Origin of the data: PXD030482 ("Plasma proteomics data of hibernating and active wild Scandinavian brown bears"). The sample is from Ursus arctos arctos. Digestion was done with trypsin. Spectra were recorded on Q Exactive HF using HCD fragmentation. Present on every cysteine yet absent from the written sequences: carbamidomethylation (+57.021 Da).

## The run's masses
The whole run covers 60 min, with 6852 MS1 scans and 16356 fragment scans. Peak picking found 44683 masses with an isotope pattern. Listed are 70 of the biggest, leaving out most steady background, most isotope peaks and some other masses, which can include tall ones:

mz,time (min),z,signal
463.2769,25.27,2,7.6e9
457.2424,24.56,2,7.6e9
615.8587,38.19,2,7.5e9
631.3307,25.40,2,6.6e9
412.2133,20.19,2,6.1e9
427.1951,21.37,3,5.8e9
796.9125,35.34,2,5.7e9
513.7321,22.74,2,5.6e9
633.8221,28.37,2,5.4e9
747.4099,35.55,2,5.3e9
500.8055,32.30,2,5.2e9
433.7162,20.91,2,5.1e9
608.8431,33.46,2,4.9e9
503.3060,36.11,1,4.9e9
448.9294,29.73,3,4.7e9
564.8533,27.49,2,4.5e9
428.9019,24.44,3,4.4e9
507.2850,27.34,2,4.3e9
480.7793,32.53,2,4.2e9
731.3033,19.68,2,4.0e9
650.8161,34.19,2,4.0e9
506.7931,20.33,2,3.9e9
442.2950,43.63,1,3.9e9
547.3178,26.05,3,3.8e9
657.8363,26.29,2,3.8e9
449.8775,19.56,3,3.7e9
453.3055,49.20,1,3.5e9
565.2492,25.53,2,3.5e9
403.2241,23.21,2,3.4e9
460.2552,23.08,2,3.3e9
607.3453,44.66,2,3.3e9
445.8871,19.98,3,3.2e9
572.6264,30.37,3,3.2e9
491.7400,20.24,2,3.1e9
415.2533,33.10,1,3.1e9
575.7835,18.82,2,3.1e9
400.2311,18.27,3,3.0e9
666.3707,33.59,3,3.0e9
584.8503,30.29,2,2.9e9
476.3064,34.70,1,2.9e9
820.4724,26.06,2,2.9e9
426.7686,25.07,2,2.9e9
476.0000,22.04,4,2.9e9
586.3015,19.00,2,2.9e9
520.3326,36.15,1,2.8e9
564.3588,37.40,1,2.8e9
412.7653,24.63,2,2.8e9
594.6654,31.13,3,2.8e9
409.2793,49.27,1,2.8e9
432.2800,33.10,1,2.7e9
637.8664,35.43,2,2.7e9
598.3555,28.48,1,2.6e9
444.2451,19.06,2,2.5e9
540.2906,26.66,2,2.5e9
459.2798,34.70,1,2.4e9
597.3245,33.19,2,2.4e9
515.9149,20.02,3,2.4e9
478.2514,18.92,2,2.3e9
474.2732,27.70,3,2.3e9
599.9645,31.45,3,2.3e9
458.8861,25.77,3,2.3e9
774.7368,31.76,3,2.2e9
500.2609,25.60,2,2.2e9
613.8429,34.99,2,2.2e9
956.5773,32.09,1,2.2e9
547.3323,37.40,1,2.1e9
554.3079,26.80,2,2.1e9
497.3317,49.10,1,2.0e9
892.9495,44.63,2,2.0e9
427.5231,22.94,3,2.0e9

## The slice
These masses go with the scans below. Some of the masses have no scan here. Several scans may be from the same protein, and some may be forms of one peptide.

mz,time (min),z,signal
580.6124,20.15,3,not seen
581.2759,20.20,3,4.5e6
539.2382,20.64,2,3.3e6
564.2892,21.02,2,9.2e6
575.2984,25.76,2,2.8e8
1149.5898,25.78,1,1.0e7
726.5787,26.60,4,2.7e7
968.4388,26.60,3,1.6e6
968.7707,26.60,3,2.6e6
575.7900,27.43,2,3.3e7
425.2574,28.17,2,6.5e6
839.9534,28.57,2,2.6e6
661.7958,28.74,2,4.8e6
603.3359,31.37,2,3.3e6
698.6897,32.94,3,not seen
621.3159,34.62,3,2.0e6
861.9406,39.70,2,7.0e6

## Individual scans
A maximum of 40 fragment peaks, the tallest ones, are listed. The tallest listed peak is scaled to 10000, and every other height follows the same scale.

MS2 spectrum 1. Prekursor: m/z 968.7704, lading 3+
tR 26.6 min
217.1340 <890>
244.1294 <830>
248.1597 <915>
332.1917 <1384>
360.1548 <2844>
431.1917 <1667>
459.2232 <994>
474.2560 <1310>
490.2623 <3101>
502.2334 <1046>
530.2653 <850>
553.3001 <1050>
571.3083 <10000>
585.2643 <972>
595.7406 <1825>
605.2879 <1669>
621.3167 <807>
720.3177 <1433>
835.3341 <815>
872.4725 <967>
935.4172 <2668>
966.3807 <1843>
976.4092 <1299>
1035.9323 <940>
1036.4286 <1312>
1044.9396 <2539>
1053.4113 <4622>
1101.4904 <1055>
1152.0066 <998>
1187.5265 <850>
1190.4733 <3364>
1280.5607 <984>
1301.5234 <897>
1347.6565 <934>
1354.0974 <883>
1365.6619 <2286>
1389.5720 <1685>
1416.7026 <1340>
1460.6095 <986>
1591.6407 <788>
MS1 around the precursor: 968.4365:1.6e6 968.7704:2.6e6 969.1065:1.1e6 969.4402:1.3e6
Fragment annotation:
332.1917	y3 +GQK
490.2623	y5 +GT
605.2879	y6 +D
720.3177	y7 +D
835.3341	y8 +D
966.3807	y9 +M
1053.4113	y10 +S
1190.4733	y11 +H
595.7406	y11(2+)
1389.5720	y13 +AQ
1460.6095	y14 +A
1591.6407	y15 +M
976.4092	y19(2+)
1044.9396	y20(2+) +H
1101.4904	y21(2+) +L
1152.0066	y22(2+) +T
1187.5265	y23(2+) +A
1280.5607	y25(2+) +DA
1354.0974	y26(2+) +F
935.4172	y27(3+) +P
459.2232	b4
530.2653	b5 +A
621.3167	b12(2+)
1301.5234	y12-NH3
1035.9323	y20-H2O(2+)
1036.4286	y20-NH3(2+)
244.1294	int AAT
360.1548	int PFD
431.1917	int PFDA
502.2334	int PFDAA
Likeliest peptide: VPFDAATLHTSTAMAAQHSMDDDGTGQK at M+1 (confidence 0.99)
Protein: Gelsolin (GSN, A0A452QF67, Ursus americanus)

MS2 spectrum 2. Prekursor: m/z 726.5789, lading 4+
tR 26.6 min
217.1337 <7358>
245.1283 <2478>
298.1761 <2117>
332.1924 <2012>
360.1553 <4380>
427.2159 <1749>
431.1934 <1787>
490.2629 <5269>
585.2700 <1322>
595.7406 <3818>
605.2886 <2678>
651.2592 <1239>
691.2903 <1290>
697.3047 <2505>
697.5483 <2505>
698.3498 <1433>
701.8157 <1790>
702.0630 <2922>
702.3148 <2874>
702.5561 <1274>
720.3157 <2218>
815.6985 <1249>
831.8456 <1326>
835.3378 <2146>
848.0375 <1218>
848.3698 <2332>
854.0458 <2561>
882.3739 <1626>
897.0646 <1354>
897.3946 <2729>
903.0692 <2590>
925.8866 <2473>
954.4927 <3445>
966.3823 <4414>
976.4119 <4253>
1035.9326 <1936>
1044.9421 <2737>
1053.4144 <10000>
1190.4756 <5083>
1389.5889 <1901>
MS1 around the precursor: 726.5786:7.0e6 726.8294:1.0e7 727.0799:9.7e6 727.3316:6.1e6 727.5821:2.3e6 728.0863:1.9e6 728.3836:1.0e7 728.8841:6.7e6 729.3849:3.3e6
Fragment annotation:
332.1924	y3 +GQK
490.2629	y5 +GT
605.2886	y6 +D
720.3157	y7 +D
835.3378	y8 +D
966.3823	y9 +M
1053.4144	y10 +S
1190.4756	y11 +H
595.7406	y11(2+)
831.8456	y16(2+)
882.3739	y17(2+) +T
925.8866	y18(2+) +S
976.4119	y19(2+) +T
1044.9421	y20(2+) +H
815.6985	y24(3+)
854.0458	y25(3+) +D
903.0692	y26(3+) +F
701.8157	y27(4+) +P
651.2592	y12-NH3(2+)
1035.9326	y20-H2O(2+)
217.1337	int PF-CO
245.1283	int PF
360.1553	int PFD
431.1934	int PFDA
702.0630	y27(4+) 13C
702.3148	y27(4+) 13C2
Likeliest peptide: VPFDAATLHTSTAMAAQHSMDDDGTGQK (confidence 0.99)
Protein: Gelsolin (GSN, A0A452QF67, Ursus americanus)

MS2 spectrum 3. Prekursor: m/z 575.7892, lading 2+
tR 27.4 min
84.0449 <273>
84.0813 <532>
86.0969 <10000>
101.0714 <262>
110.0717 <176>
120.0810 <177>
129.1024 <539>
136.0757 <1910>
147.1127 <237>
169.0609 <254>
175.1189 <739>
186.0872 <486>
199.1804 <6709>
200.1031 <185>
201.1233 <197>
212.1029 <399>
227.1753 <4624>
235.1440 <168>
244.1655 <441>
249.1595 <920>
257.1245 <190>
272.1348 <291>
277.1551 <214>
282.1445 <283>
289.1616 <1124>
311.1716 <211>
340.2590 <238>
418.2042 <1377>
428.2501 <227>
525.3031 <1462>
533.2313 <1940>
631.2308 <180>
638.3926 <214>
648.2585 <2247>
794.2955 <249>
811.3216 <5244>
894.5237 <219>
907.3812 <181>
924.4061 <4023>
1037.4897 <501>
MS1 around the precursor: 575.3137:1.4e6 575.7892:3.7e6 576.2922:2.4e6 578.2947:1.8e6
Fragment annotation:
175.1189	y1 +R
289.1616	y2 +N
418.2042	y3 +E
533.2313	y4 +D
648.2585	y5 +N(+0.98)
811.3216	y6 +Y
924.4061	y7 +I
1037.4897	y8 +L
227.1753	b2 +LL
340.2590	b3 +I
272.1348	y2-NH3
631.2308	y5-NH3
794.2955	y6-NH3
907.3812	y7-NH3
199.1804	a2
249.1595	int IY-CO
277.1551	int IY
84.0449	immonium E-H2O
86.0969	immonium L/I
136.0757	immonium Y
Likeliest peptide: LLIYN(+0.98)DENR (confidence 0.99)
Protein: Ig-like domain-containing protein (A0A452QJG8, Ursus americanus)

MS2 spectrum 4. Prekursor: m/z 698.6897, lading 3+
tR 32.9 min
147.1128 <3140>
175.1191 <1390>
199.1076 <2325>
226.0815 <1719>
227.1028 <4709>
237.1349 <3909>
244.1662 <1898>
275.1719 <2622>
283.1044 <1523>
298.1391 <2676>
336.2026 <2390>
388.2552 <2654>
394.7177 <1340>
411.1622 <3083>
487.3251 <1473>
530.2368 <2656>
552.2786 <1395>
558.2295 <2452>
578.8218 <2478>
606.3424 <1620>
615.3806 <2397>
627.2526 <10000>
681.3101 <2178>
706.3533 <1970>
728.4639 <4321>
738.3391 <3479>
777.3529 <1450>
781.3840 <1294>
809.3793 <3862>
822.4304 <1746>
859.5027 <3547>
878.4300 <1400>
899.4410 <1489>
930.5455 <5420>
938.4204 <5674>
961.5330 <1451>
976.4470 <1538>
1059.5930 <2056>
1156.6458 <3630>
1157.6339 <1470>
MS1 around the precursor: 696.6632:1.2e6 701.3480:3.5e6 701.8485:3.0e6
Fragment annotation:
147.1128	y1 +K
275.1719	y3 +GA
388.2552	y4 +L
487.3251	y5 +V
244.1662	y5(2+)
615.3806	y6 +Q
728.4639	y7 +L
859.5027	y8 +M
930.5455	y9 +A
1059.5930	y10 +E
1156.6458	y11 +P
578.8218	y11(2+)
237.1349	b2 +VH
336.2026	b3 +V
552.2786	b5 +SE
681.3101	b6 +E
738.3391	b7 +G
809.3793	b8 +A
938.4204	b9 +E
781.3840	a8
199.1076	int EP-CO
227.1028	int EP
298.1391	int AEP
Likeliest peptide: VHVSEEGAEPEAMLQVLGAK (confidence 0.99)
Protein: Gelsolin (GSN, A0A452QF67, Ursus americanus)

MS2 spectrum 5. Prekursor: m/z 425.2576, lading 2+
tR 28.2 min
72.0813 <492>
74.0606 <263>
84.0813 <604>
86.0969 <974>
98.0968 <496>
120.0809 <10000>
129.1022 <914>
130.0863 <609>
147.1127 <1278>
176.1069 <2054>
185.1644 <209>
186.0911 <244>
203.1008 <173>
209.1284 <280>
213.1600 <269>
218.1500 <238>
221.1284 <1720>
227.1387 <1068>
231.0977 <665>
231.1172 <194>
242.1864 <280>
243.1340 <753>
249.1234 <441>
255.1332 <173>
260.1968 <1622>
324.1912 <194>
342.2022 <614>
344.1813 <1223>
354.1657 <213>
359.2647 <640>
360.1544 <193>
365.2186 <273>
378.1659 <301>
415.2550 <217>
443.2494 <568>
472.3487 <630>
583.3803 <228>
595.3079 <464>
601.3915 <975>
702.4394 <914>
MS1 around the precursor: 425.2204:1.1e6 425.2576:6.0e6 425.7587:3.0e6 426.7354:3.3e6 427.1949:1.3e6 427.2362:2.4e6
Fragment annotation:
147.1127	y1 +K
260.1968	y2 +L
359.2647	y3 +V
472.3487	y4 +L
601.3915	y5 +E
702.4394	y6 +T
249.1234	b2 +FT
378.1659	b3 +E
129.1022	y1-H2O
130.0863	y1-NH3
242.1864	y2-H2O
583.3803	y5-H2O
360.1544	b3-H2O
221.1284	a2
185.1644	int LV-CO
203.1008	int TE-CO
213.1600	int LV
231.0977	int TE
243.1340	int EL
324.1912	int ELV-H2O
342.2022	int ELV
344.1813	int TEL
443.2494	int TELV
72.0813	immonium V
74.0606	immonium T
84.0813	immonium K-NH3
86.0969	immonium L/I
120.0809	immonium F
Likeliest peptide: FTELVLK (confidence 0.99)
Protein: Uteroglobin (SCGB1A1, A0A384DFK5, Ursus maritimus)

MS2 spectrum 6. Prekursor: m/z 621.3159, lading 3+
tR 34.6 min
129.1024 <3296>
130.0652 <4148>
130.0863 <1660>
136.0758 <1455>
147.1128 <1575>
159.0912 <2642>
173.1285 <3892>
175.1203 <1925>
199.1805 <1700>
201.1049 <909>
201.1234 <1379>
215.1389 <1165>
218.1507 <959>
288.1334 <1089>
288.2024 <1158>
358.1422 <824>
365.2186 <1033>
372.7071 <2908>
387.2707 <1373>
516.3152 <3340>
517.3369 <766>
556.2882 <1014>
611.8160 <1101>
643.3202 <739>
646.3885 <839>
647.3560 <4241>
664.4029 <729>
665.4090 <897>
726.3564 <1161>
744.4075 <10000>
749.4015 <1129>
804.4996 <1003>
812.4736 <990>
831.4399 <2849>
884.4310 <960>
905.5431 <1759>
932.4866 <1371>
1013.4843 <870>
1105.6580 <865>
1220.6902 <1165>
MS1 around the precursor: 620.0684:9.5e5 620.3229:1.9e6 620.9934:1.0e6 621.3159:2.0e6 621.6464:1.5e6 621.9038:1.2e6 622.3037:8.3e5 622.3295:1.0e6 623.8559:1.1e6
Fragment annotation:
175.1203	y1 +R
288.2024	y2 +L
387.2707	y3 +V
516.3152	y4 +E
647.3560	y5 +M
744.4075	y6 +P
372.7071	y6(2+)
831.4399	y7 +S
932.4866	y8 +T
556.2882	b5
643.3202	b6 +S
288.1334	b3-H2O
726.3564	b7-H2O
1013.4843	b9-H2O
358.1422	int PME
159.0912	immonium W
Likeliest peptide: GTFIHSTWTSPMEVLR (confidence 0.99)
Protein: Guanine deaminase (GDA, A0A384C2W3, Ursus maritimus)
Likely co-fragmented peptide: LLDNWDSLTSTVTKLR/3 at m/z 621.34, with y7 804.4996, y8 905.5431, y10 1105.6580, y11 1220.6902

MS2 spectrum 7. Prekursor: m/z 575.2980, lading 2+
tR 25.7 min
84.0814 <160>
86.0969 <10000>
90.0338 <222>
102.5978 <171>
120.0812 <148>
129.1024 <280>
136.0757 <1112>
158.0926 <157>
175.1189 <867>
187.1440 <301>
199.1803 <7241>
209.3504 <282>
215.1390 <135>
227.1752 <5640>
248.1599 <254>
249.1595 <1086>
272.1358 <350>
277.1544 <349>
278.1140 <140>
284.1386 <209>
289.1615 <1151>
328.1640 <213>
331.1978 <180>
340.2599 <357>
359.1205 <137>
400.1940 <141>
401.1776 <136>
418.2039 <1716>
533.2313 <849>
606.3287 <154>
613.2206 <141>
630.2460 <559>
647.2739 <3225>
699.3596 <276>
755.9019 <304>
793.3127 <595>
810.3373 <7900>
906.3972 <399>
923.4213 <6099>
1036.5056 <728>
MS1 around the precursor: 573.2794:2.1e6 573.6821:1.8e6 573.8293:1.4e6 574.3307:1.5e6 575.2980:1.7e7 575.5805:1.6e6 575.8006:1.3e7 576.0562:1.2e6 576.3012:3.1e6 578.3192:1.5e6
Against scan 3, the neutral mass is about 0.98 Da lighter. Shared peaks include scan 3's b2, b3, y1, y2, y3 and y4. Moved by the same mass: that scan's y5 to 647.2739, y6 to 810.3373, y7 to 923.4213, y8 to 1036.5056.
Fragment annotation:
175.1189	y1 +R
289.1615	y2 +N
418.2039	y3 +E
533.2313	y4 +D
647.2739	y5 +N
810.3373	y6 +Y
923.4213	y7 +I
1036.5056	y8 +L
227.1752	b2 +LL
340.2599	b3 +I
158.0926	y1-NH3
272.1358	y2-NH3
400.1940	y3-H2O
401.1776	y3-NH3
630.2460	y5-NH3
793.3127	y6-NH3
906.3972	y7-NH3
199.1803	a2
249.1595	int IY-CO
277.1544	int IY
278.1140	int YN
359.1205	int NDE
86.0969	immonium L/I
136.0757	immonium Y
Likeliest peptide: LLIYNDENR (confidence 0.99)
Protein: Ig-like domain-containing protein (A0A452QJG8, Ursus americanus)

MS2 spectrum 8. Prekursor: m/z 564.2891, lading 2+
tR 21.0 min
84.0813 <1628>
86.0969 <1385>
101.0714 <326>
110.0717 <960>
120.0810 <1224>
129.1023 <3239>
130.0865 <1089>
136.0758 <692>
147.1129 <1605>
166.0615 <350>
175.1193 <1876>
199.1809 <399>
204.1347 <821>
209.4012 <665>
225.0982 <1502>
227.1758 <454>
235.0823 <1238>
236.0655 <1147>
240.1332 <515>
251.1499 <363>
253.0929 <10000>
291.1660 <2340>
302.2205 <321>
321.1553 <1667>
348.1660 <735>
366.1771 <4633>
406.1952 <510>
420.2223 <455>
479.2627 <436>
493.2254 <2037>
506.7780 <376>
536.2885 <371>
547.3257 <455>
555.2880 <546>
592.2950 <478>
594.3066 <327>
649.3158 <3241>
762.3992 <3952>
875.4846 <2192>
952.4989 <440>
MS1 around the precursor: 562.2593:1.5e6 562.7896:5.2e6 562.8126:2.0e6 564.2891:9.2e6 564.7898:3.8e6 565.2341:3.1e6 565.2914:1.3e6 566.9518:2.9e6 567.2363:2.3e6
Fragment annotation:
147.1129	y1 +K
204.1347	y2 +G
291.1660	y3 +S
406.1952	y4 +D
493.2254	y5 +S
592.2950	y6 +V
649.3158	y7 +G
762.3992	y8 +L
875.4846	y9 +L
506.7780	y10(2+) +H
253.0929	b2 +DH
366.1771	b3 +L
479.2627	b4 +L
536.2885	b5 +G
129.1023	y1-H2O
130.0865	y1-NH3
235.0823	b2-H2O
348.1660	b3-H2O
225.0982	a2
555.2880	parent-H2O(2+)
199.1809	int LL-CO
227.1758	int LL
251.1499	int HL
84.0813	immonium K-NH3
86.0969	immonium L/I
110.0717	immonium H
Likeliest peptide: DHLLGVSDSGK (confidence 0.99)
Protein: Guanine deaminase (GDA, A0A384C2W3, Ursus maritimus)

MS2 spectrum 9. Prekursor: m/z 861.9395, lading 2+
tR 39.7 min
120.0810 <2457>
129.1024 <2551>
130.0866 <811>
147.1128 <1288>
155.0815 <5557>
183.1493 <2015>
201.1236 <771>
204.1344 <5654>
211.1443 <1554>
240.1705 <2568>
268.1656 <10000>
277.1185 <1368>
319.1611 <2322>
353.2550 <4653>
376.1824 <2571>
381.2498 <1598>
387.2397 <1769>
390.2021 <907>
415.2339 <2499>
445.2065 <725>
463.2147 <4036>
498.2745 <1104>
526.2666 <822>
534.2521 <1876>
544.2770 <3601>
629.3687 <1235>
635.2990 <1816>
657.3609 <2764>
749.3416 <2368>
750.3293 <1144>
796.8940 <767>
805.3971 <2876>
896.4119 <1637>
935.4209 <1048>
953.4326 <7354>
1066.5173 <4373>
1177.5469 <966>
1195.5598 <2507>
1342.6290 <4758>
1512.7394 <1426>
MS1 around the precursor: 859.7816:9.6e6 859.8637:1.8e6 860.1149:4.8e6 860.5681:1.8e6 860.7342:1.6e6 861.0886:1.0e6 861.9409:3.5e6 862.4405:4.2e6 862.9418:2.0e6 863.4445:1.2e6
Fragment annotation:
147.1128	y1 +K
204.1344	y2 +G
319.1611	y3 +N(+0.98)
376.1824	y4 +G
463.2147	y5 +S
534.2521	y6 +A
635.2990	y7 +T
749.3416	y8 +N
896.4119	y9 +F
953.4326	y10 +G
1066.5173	y11 +L
1195.5598	y12 +E
1342.6290	y13 +F
1512.7394	y15 +GI
805.3971	y16(2+) +P
211.1443	b2 +IP
268.1656	b3 +G
381.2498	b4 +I
657.3609	b6 +FE
129.1024	y1-H2O
130.0866	y1-NH3
445.2065	y5-H2O
935.4209	y10-H2O
1177.5469	y12-H2O
183.1493	a2
240.1705	a3
353.2550	a4
629.3687	a6
155.0815	int PG
277.1185	int FE
390.2021	int IFE
415.2339	int PGIF
544.2770	int PGIFE
120.0810	immonium F
Likeliest peptide: IPGIFELGFNTASGN(+0.98)GK (confidence 0.99)
Protein: Complement component C8 beta chain (C8B, A0A384CRD2, Ursus maritimus)

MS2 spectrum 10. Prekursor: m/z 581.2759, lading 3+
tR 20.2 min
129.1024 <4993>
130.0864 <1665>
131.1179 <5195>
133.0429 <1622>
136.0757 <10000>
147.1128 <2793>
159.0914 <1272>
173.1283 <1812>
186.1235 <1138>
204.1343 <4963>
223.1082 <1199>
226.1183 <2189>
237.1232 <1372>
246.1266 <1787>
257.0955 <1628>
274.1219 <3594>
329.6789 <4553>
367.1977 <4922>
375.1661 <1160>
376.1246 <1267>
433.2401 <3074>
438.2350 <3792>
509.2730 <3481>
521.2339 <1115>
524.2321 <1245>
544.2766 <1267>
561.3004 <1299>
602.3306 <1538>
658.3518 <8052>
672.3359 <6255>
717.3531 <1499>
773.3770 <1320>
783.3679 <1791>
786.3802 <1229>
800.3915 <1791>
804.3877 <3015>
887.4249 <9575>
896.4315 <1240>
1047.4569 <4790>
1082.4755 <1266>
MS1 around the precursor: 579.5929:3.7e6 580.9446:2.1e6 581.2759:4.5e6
Fragment annotation:
147.1128	y1 +K
204.1343	y2 +G
433.2401	y4 +TQ
561.3004	y5 +Q
658.3518	y6 +P
329.6789	y6(2+)
773.3770	y7 +D
602.3306	b5
717.3531	b6 +D
804.3877	b7 +S
1082.4755	b9 +YD
129.1024	y1-H2O
130.0864	y1-NH3
186.1235	y2-H2O
544.2766	y5-NH3
786.3802	b7-H2O
226.1183	int PQ
375.1661	int PYN
136.0757	immonium Y
Likeliest peptide: KPYNVDSYDPQTQGK at M+2 (confidence 0.90)
Protein: Complement component C8 beta chain (C8B, A0A384CRD2, Ursus maritimus)

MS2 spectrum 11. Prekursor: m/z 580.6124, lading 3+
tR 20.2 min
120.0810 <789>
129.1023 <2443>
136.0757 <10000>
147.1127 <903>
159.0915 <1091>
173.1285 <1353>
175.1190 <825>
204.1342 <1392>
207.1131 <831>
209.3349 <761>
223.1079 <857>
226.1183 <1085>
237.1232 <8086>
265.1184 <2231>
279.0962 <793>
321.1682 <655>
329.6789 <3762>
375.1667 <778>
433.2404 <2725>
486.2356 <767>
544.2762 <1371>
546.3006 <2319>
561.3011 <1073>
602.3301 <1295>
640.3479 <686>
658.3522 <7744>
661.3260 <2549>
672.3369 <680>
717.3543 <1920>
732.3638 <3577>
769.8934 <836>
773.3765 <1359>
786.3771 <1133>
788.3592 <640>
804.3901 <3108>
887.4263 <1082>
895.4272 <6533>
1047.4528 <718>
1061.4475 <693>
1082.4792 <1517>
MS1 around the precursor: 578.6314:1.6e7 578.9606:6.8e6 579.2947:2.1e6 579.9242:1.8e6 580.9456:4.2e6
Fragment annotation:
147.1127	y1 +K
204.1342	y2 +G
433.2404	y4 +TQ
561.3011	y5 +Q
658.3522	y6 +P
329.6789	y6(2+)
773.3765	y7 +D
602.3301	b5
717.3543	b6 +D
804.3901	b7 +S
1082.4792	b9 +YD
129.1023	y1-H2O
544.2762	y5-NH3
321.1682	y6-NH3(2+)
486.2356	b4-NH3
786.3771	b7-H2O
788.3592	b14-H2O(2+)
226.1183	int PQ
279.0962	int YD
375.1667	int PYN
136.0757	immonium Y
Likeliest peptide: KPYNVDSYDPQTQGK (confidence 0.99)
Protein: Complement component C8 beta chain (C8B, A0A384CRD2, Ursus maritimus)

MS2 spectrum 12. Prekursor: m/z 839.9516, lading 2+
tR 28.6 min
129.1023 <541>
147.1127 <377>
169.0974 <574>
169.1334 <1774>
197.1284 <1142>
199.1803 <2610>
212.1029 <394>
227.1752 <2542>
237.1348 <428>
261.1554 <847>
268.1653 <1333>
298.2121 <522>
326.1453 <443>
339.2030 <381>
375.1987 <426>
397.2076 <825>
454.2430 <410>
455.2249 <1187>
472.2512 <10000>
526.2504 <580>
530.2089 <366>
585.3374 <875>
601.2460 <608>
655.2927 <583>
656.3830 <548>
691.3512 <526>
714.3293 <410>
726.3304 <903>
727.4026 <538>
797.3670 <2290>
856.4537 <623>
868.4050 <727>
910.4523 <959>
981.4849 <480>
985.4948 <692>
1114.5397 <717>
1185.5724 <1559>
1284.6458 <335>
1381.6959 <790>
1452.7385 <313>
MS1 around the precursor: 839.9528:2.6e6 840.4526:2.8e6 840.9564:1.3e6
Fragment annotation:
147.1127	y1 +K
261.1554	y2 +N
375.1987	y3 +N
472.2512	y4 +P
585.3374	y5 +I
727.4026	y7 +AA
856.4537	y8 +E
985.4948	y9 +E
1114.5397	y10 +E
1185.5724	y11 +A
1284.6458	y12 +V
1381.6959	y13 +P
691.3512	y13(2+)
1452.7385	y14 +A
227.1752	b2 +LI
298.2121	b3 +A
129.1023	y1-H2O
454.2430	y4-H2O
455.2249	y4-NH3
199.1803	a2
169.0974	int AP
169.1334	int PV-CO
197.1284	int PV
212.1029	int PN
268.1653	int APV
326.1453	int PNN
339.2030	int APVA
397.2076	int PVAE
526.2504	int PVAEE
655.2927	int PVAEEE
Likeliest peptide: LIAPVAEEEAAIPNNK (confidence 0.99)
Protein: L-lactate dehydrogenase (LDHB, A0A384C8X4, Ursus maritimus)

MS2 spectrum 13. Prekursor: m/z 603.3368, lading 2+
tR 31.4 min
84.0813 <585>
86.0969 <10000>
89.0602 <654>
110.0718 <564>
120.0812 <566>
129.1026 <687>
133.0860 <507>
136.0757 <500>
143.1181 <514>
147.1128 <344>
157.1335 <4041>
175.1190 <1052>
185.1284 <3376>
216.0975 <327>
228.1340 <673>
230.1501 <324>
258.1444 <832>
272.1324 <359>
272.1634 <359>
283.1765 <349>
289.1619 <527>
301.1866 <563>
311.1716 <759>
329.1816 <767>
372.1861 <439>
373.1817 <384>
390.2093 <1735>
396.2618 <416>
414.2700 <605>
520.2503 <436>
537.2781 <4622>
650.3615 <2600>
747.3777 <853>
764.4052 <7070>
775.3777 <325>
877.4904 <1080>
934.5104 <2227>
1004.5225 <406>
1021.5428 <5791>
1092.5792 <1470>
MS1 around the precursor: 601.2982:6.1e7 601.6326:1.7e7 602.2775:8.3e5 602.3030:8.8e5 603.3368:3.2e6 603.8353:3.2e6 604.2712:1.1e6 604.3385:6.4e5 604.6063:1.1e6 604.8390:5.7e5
Fragment annotation:
175.1190	y1 +R
289.1619	y2 +N
390.2093	y3 +T
537.2781	y4 +F
650.3615	y5 +L
764.4052	y6 +N
877.4904	y7 +I
934.5104	y8 +G
1021.5428	y9 +S
1092.5792	y10 +A
185.1284	b2 +LA
272.1634	b3 +S
329.1816	b4 +G
272.1324	y2-NH3
373.1817	y3-NH3
520.2503	y4-NH3
747.3777	y6-NH3
1004.5225	y9-NH3
311.1716	b4-H2O
157.1335	a2
301.1866	a4
216.0975	int TN
228.1340	int IN
258.1444	int SGI
372.1861	int SGIN
86.0969	immonium L/I
120.0812	immonium F
Likeliest peptide: LASGINLFTNR (confidence 0.99)
Protein: Complement component C8 beta chain (C8B, A0A384CRD2, Ursus maritimus)

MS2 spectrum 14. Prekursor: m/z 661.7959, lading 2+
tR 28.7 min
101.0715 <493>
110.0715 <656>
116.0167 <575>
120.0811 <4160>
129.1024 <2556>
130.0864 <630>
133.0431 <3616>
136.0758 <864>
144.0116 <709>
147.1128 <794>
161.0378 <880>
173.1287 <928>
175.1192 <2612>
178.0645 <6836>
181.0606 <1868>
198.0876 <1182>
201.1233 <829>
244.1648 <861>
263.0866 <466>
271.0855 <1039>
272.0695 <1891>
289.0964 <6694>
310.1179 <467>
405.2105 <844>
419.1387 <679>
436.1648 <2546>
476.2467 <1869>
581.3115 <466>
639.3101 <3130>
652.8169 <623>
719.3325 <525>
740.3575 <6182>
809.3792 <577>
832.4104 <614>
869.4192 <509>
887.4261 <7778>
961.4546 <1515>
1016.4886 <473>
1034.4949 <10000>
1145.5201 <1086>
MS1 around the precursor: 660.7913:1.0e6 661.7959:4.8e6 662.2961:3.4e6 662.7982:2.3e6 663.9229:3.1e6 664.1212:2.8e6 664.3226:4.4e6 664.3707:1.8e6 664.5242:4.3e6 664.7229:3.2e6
Fragment annotation:
175.1192	y1 +R
405.2105	y3 +TE
476.2467	y4 +A
639.3101	y5 +Y
740.3575	y6 +T
887.4261	y7 +F
1034.4949	y8 +F
289.0964	b2 +CQ
436.1648	b3 +F
869.4192	y7-H2O
1016.4886	y8-H2O
1145.5201	y9-NH3
271.0855	b2-H2O
272.0695	b2-NH3
419.1387	b3-NH3
133.0431	a1
101.0715	immonium Q
120.0811	immonium F
136.0758	immonium Y
Likeliest peptide: CQFFTYATER (confidence 0.99)
Protein: Plasma kallikrein (KLKB1, A0A452RK69, Ursus americanus)

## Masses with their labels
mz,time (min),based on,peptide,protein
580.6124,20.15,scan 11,KPYNVDSYDPQTQGK,C8B
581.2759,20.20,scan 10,KPYNVDSYDPQTQGK at M+2,C8B
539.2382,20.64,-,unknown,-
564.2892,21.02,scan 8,DHLLGVSDSGK,GDA
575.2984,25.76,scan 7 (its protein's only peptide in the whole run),LLIYNDENR,Ig-like domain-containing protein (A0A452QJG8) (rests on one peptide)
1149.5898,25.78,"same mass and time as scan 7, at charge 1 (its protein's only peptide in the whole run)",LLIYNDENR,Ig-like domain-containing protein (A0A452QJG8) (rests on one peptide)
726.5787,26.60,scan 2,VPFDAATLHTSTAMAAQHSMDDDGTGQK,GSN
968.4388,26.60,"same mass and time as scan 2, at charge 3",VPFDAATLHTSTAMAAQHSMDDDGTGQK,GSN
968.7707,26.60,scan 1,VPFDAATLHTSTAMAAQHSMDDDGTGQK at M+1,GSN
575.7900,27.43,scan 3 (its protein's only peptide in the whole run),LLIYN(+0.98)DENR,Ig-like domain-containing protein (A0A452QJG8) (rests on one peptide)
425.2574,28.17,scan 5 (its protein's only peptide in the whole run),FTELVLK,SCGB1A1 (rests on one peptide)
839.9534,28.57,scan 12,LIAPVAEEEAAIPNNK,LDHB
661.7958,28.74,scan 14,CQFFTYATER,KLKB1
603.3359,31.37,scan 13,LASGINLFTNR,C8B
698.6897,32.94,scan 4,VHVSEEGAEPEAMLQVLGAK,GSN
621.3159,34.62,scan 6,GTFIHSTWTSPMEVLR,GDA
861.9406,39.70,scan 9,IPGIFELGFNTASGN(+0.98)GK,C8B

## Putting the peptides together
- Scans 1, 2 and 4: 2 peptides of Gelsolin (GSN, A0A452QF67, Ursus americanus). These scans cover residues 218-237 and 380-407 of its 742 residues.
- Scans 6 and 8: 2 peptides of Guanine deaminase (GDA, A0A384C2W3, Ursus maritimus). These scans cover residues 15-41 of its 454 residues.
- Scans 9, 10, 11 and 13: 3 peptides of Complement component C8 beta chain (C8B, A0A384CRD2, Ursus maritimus). These scans cover residues 175-185, 212-226 and 260-276 of its 590 residues.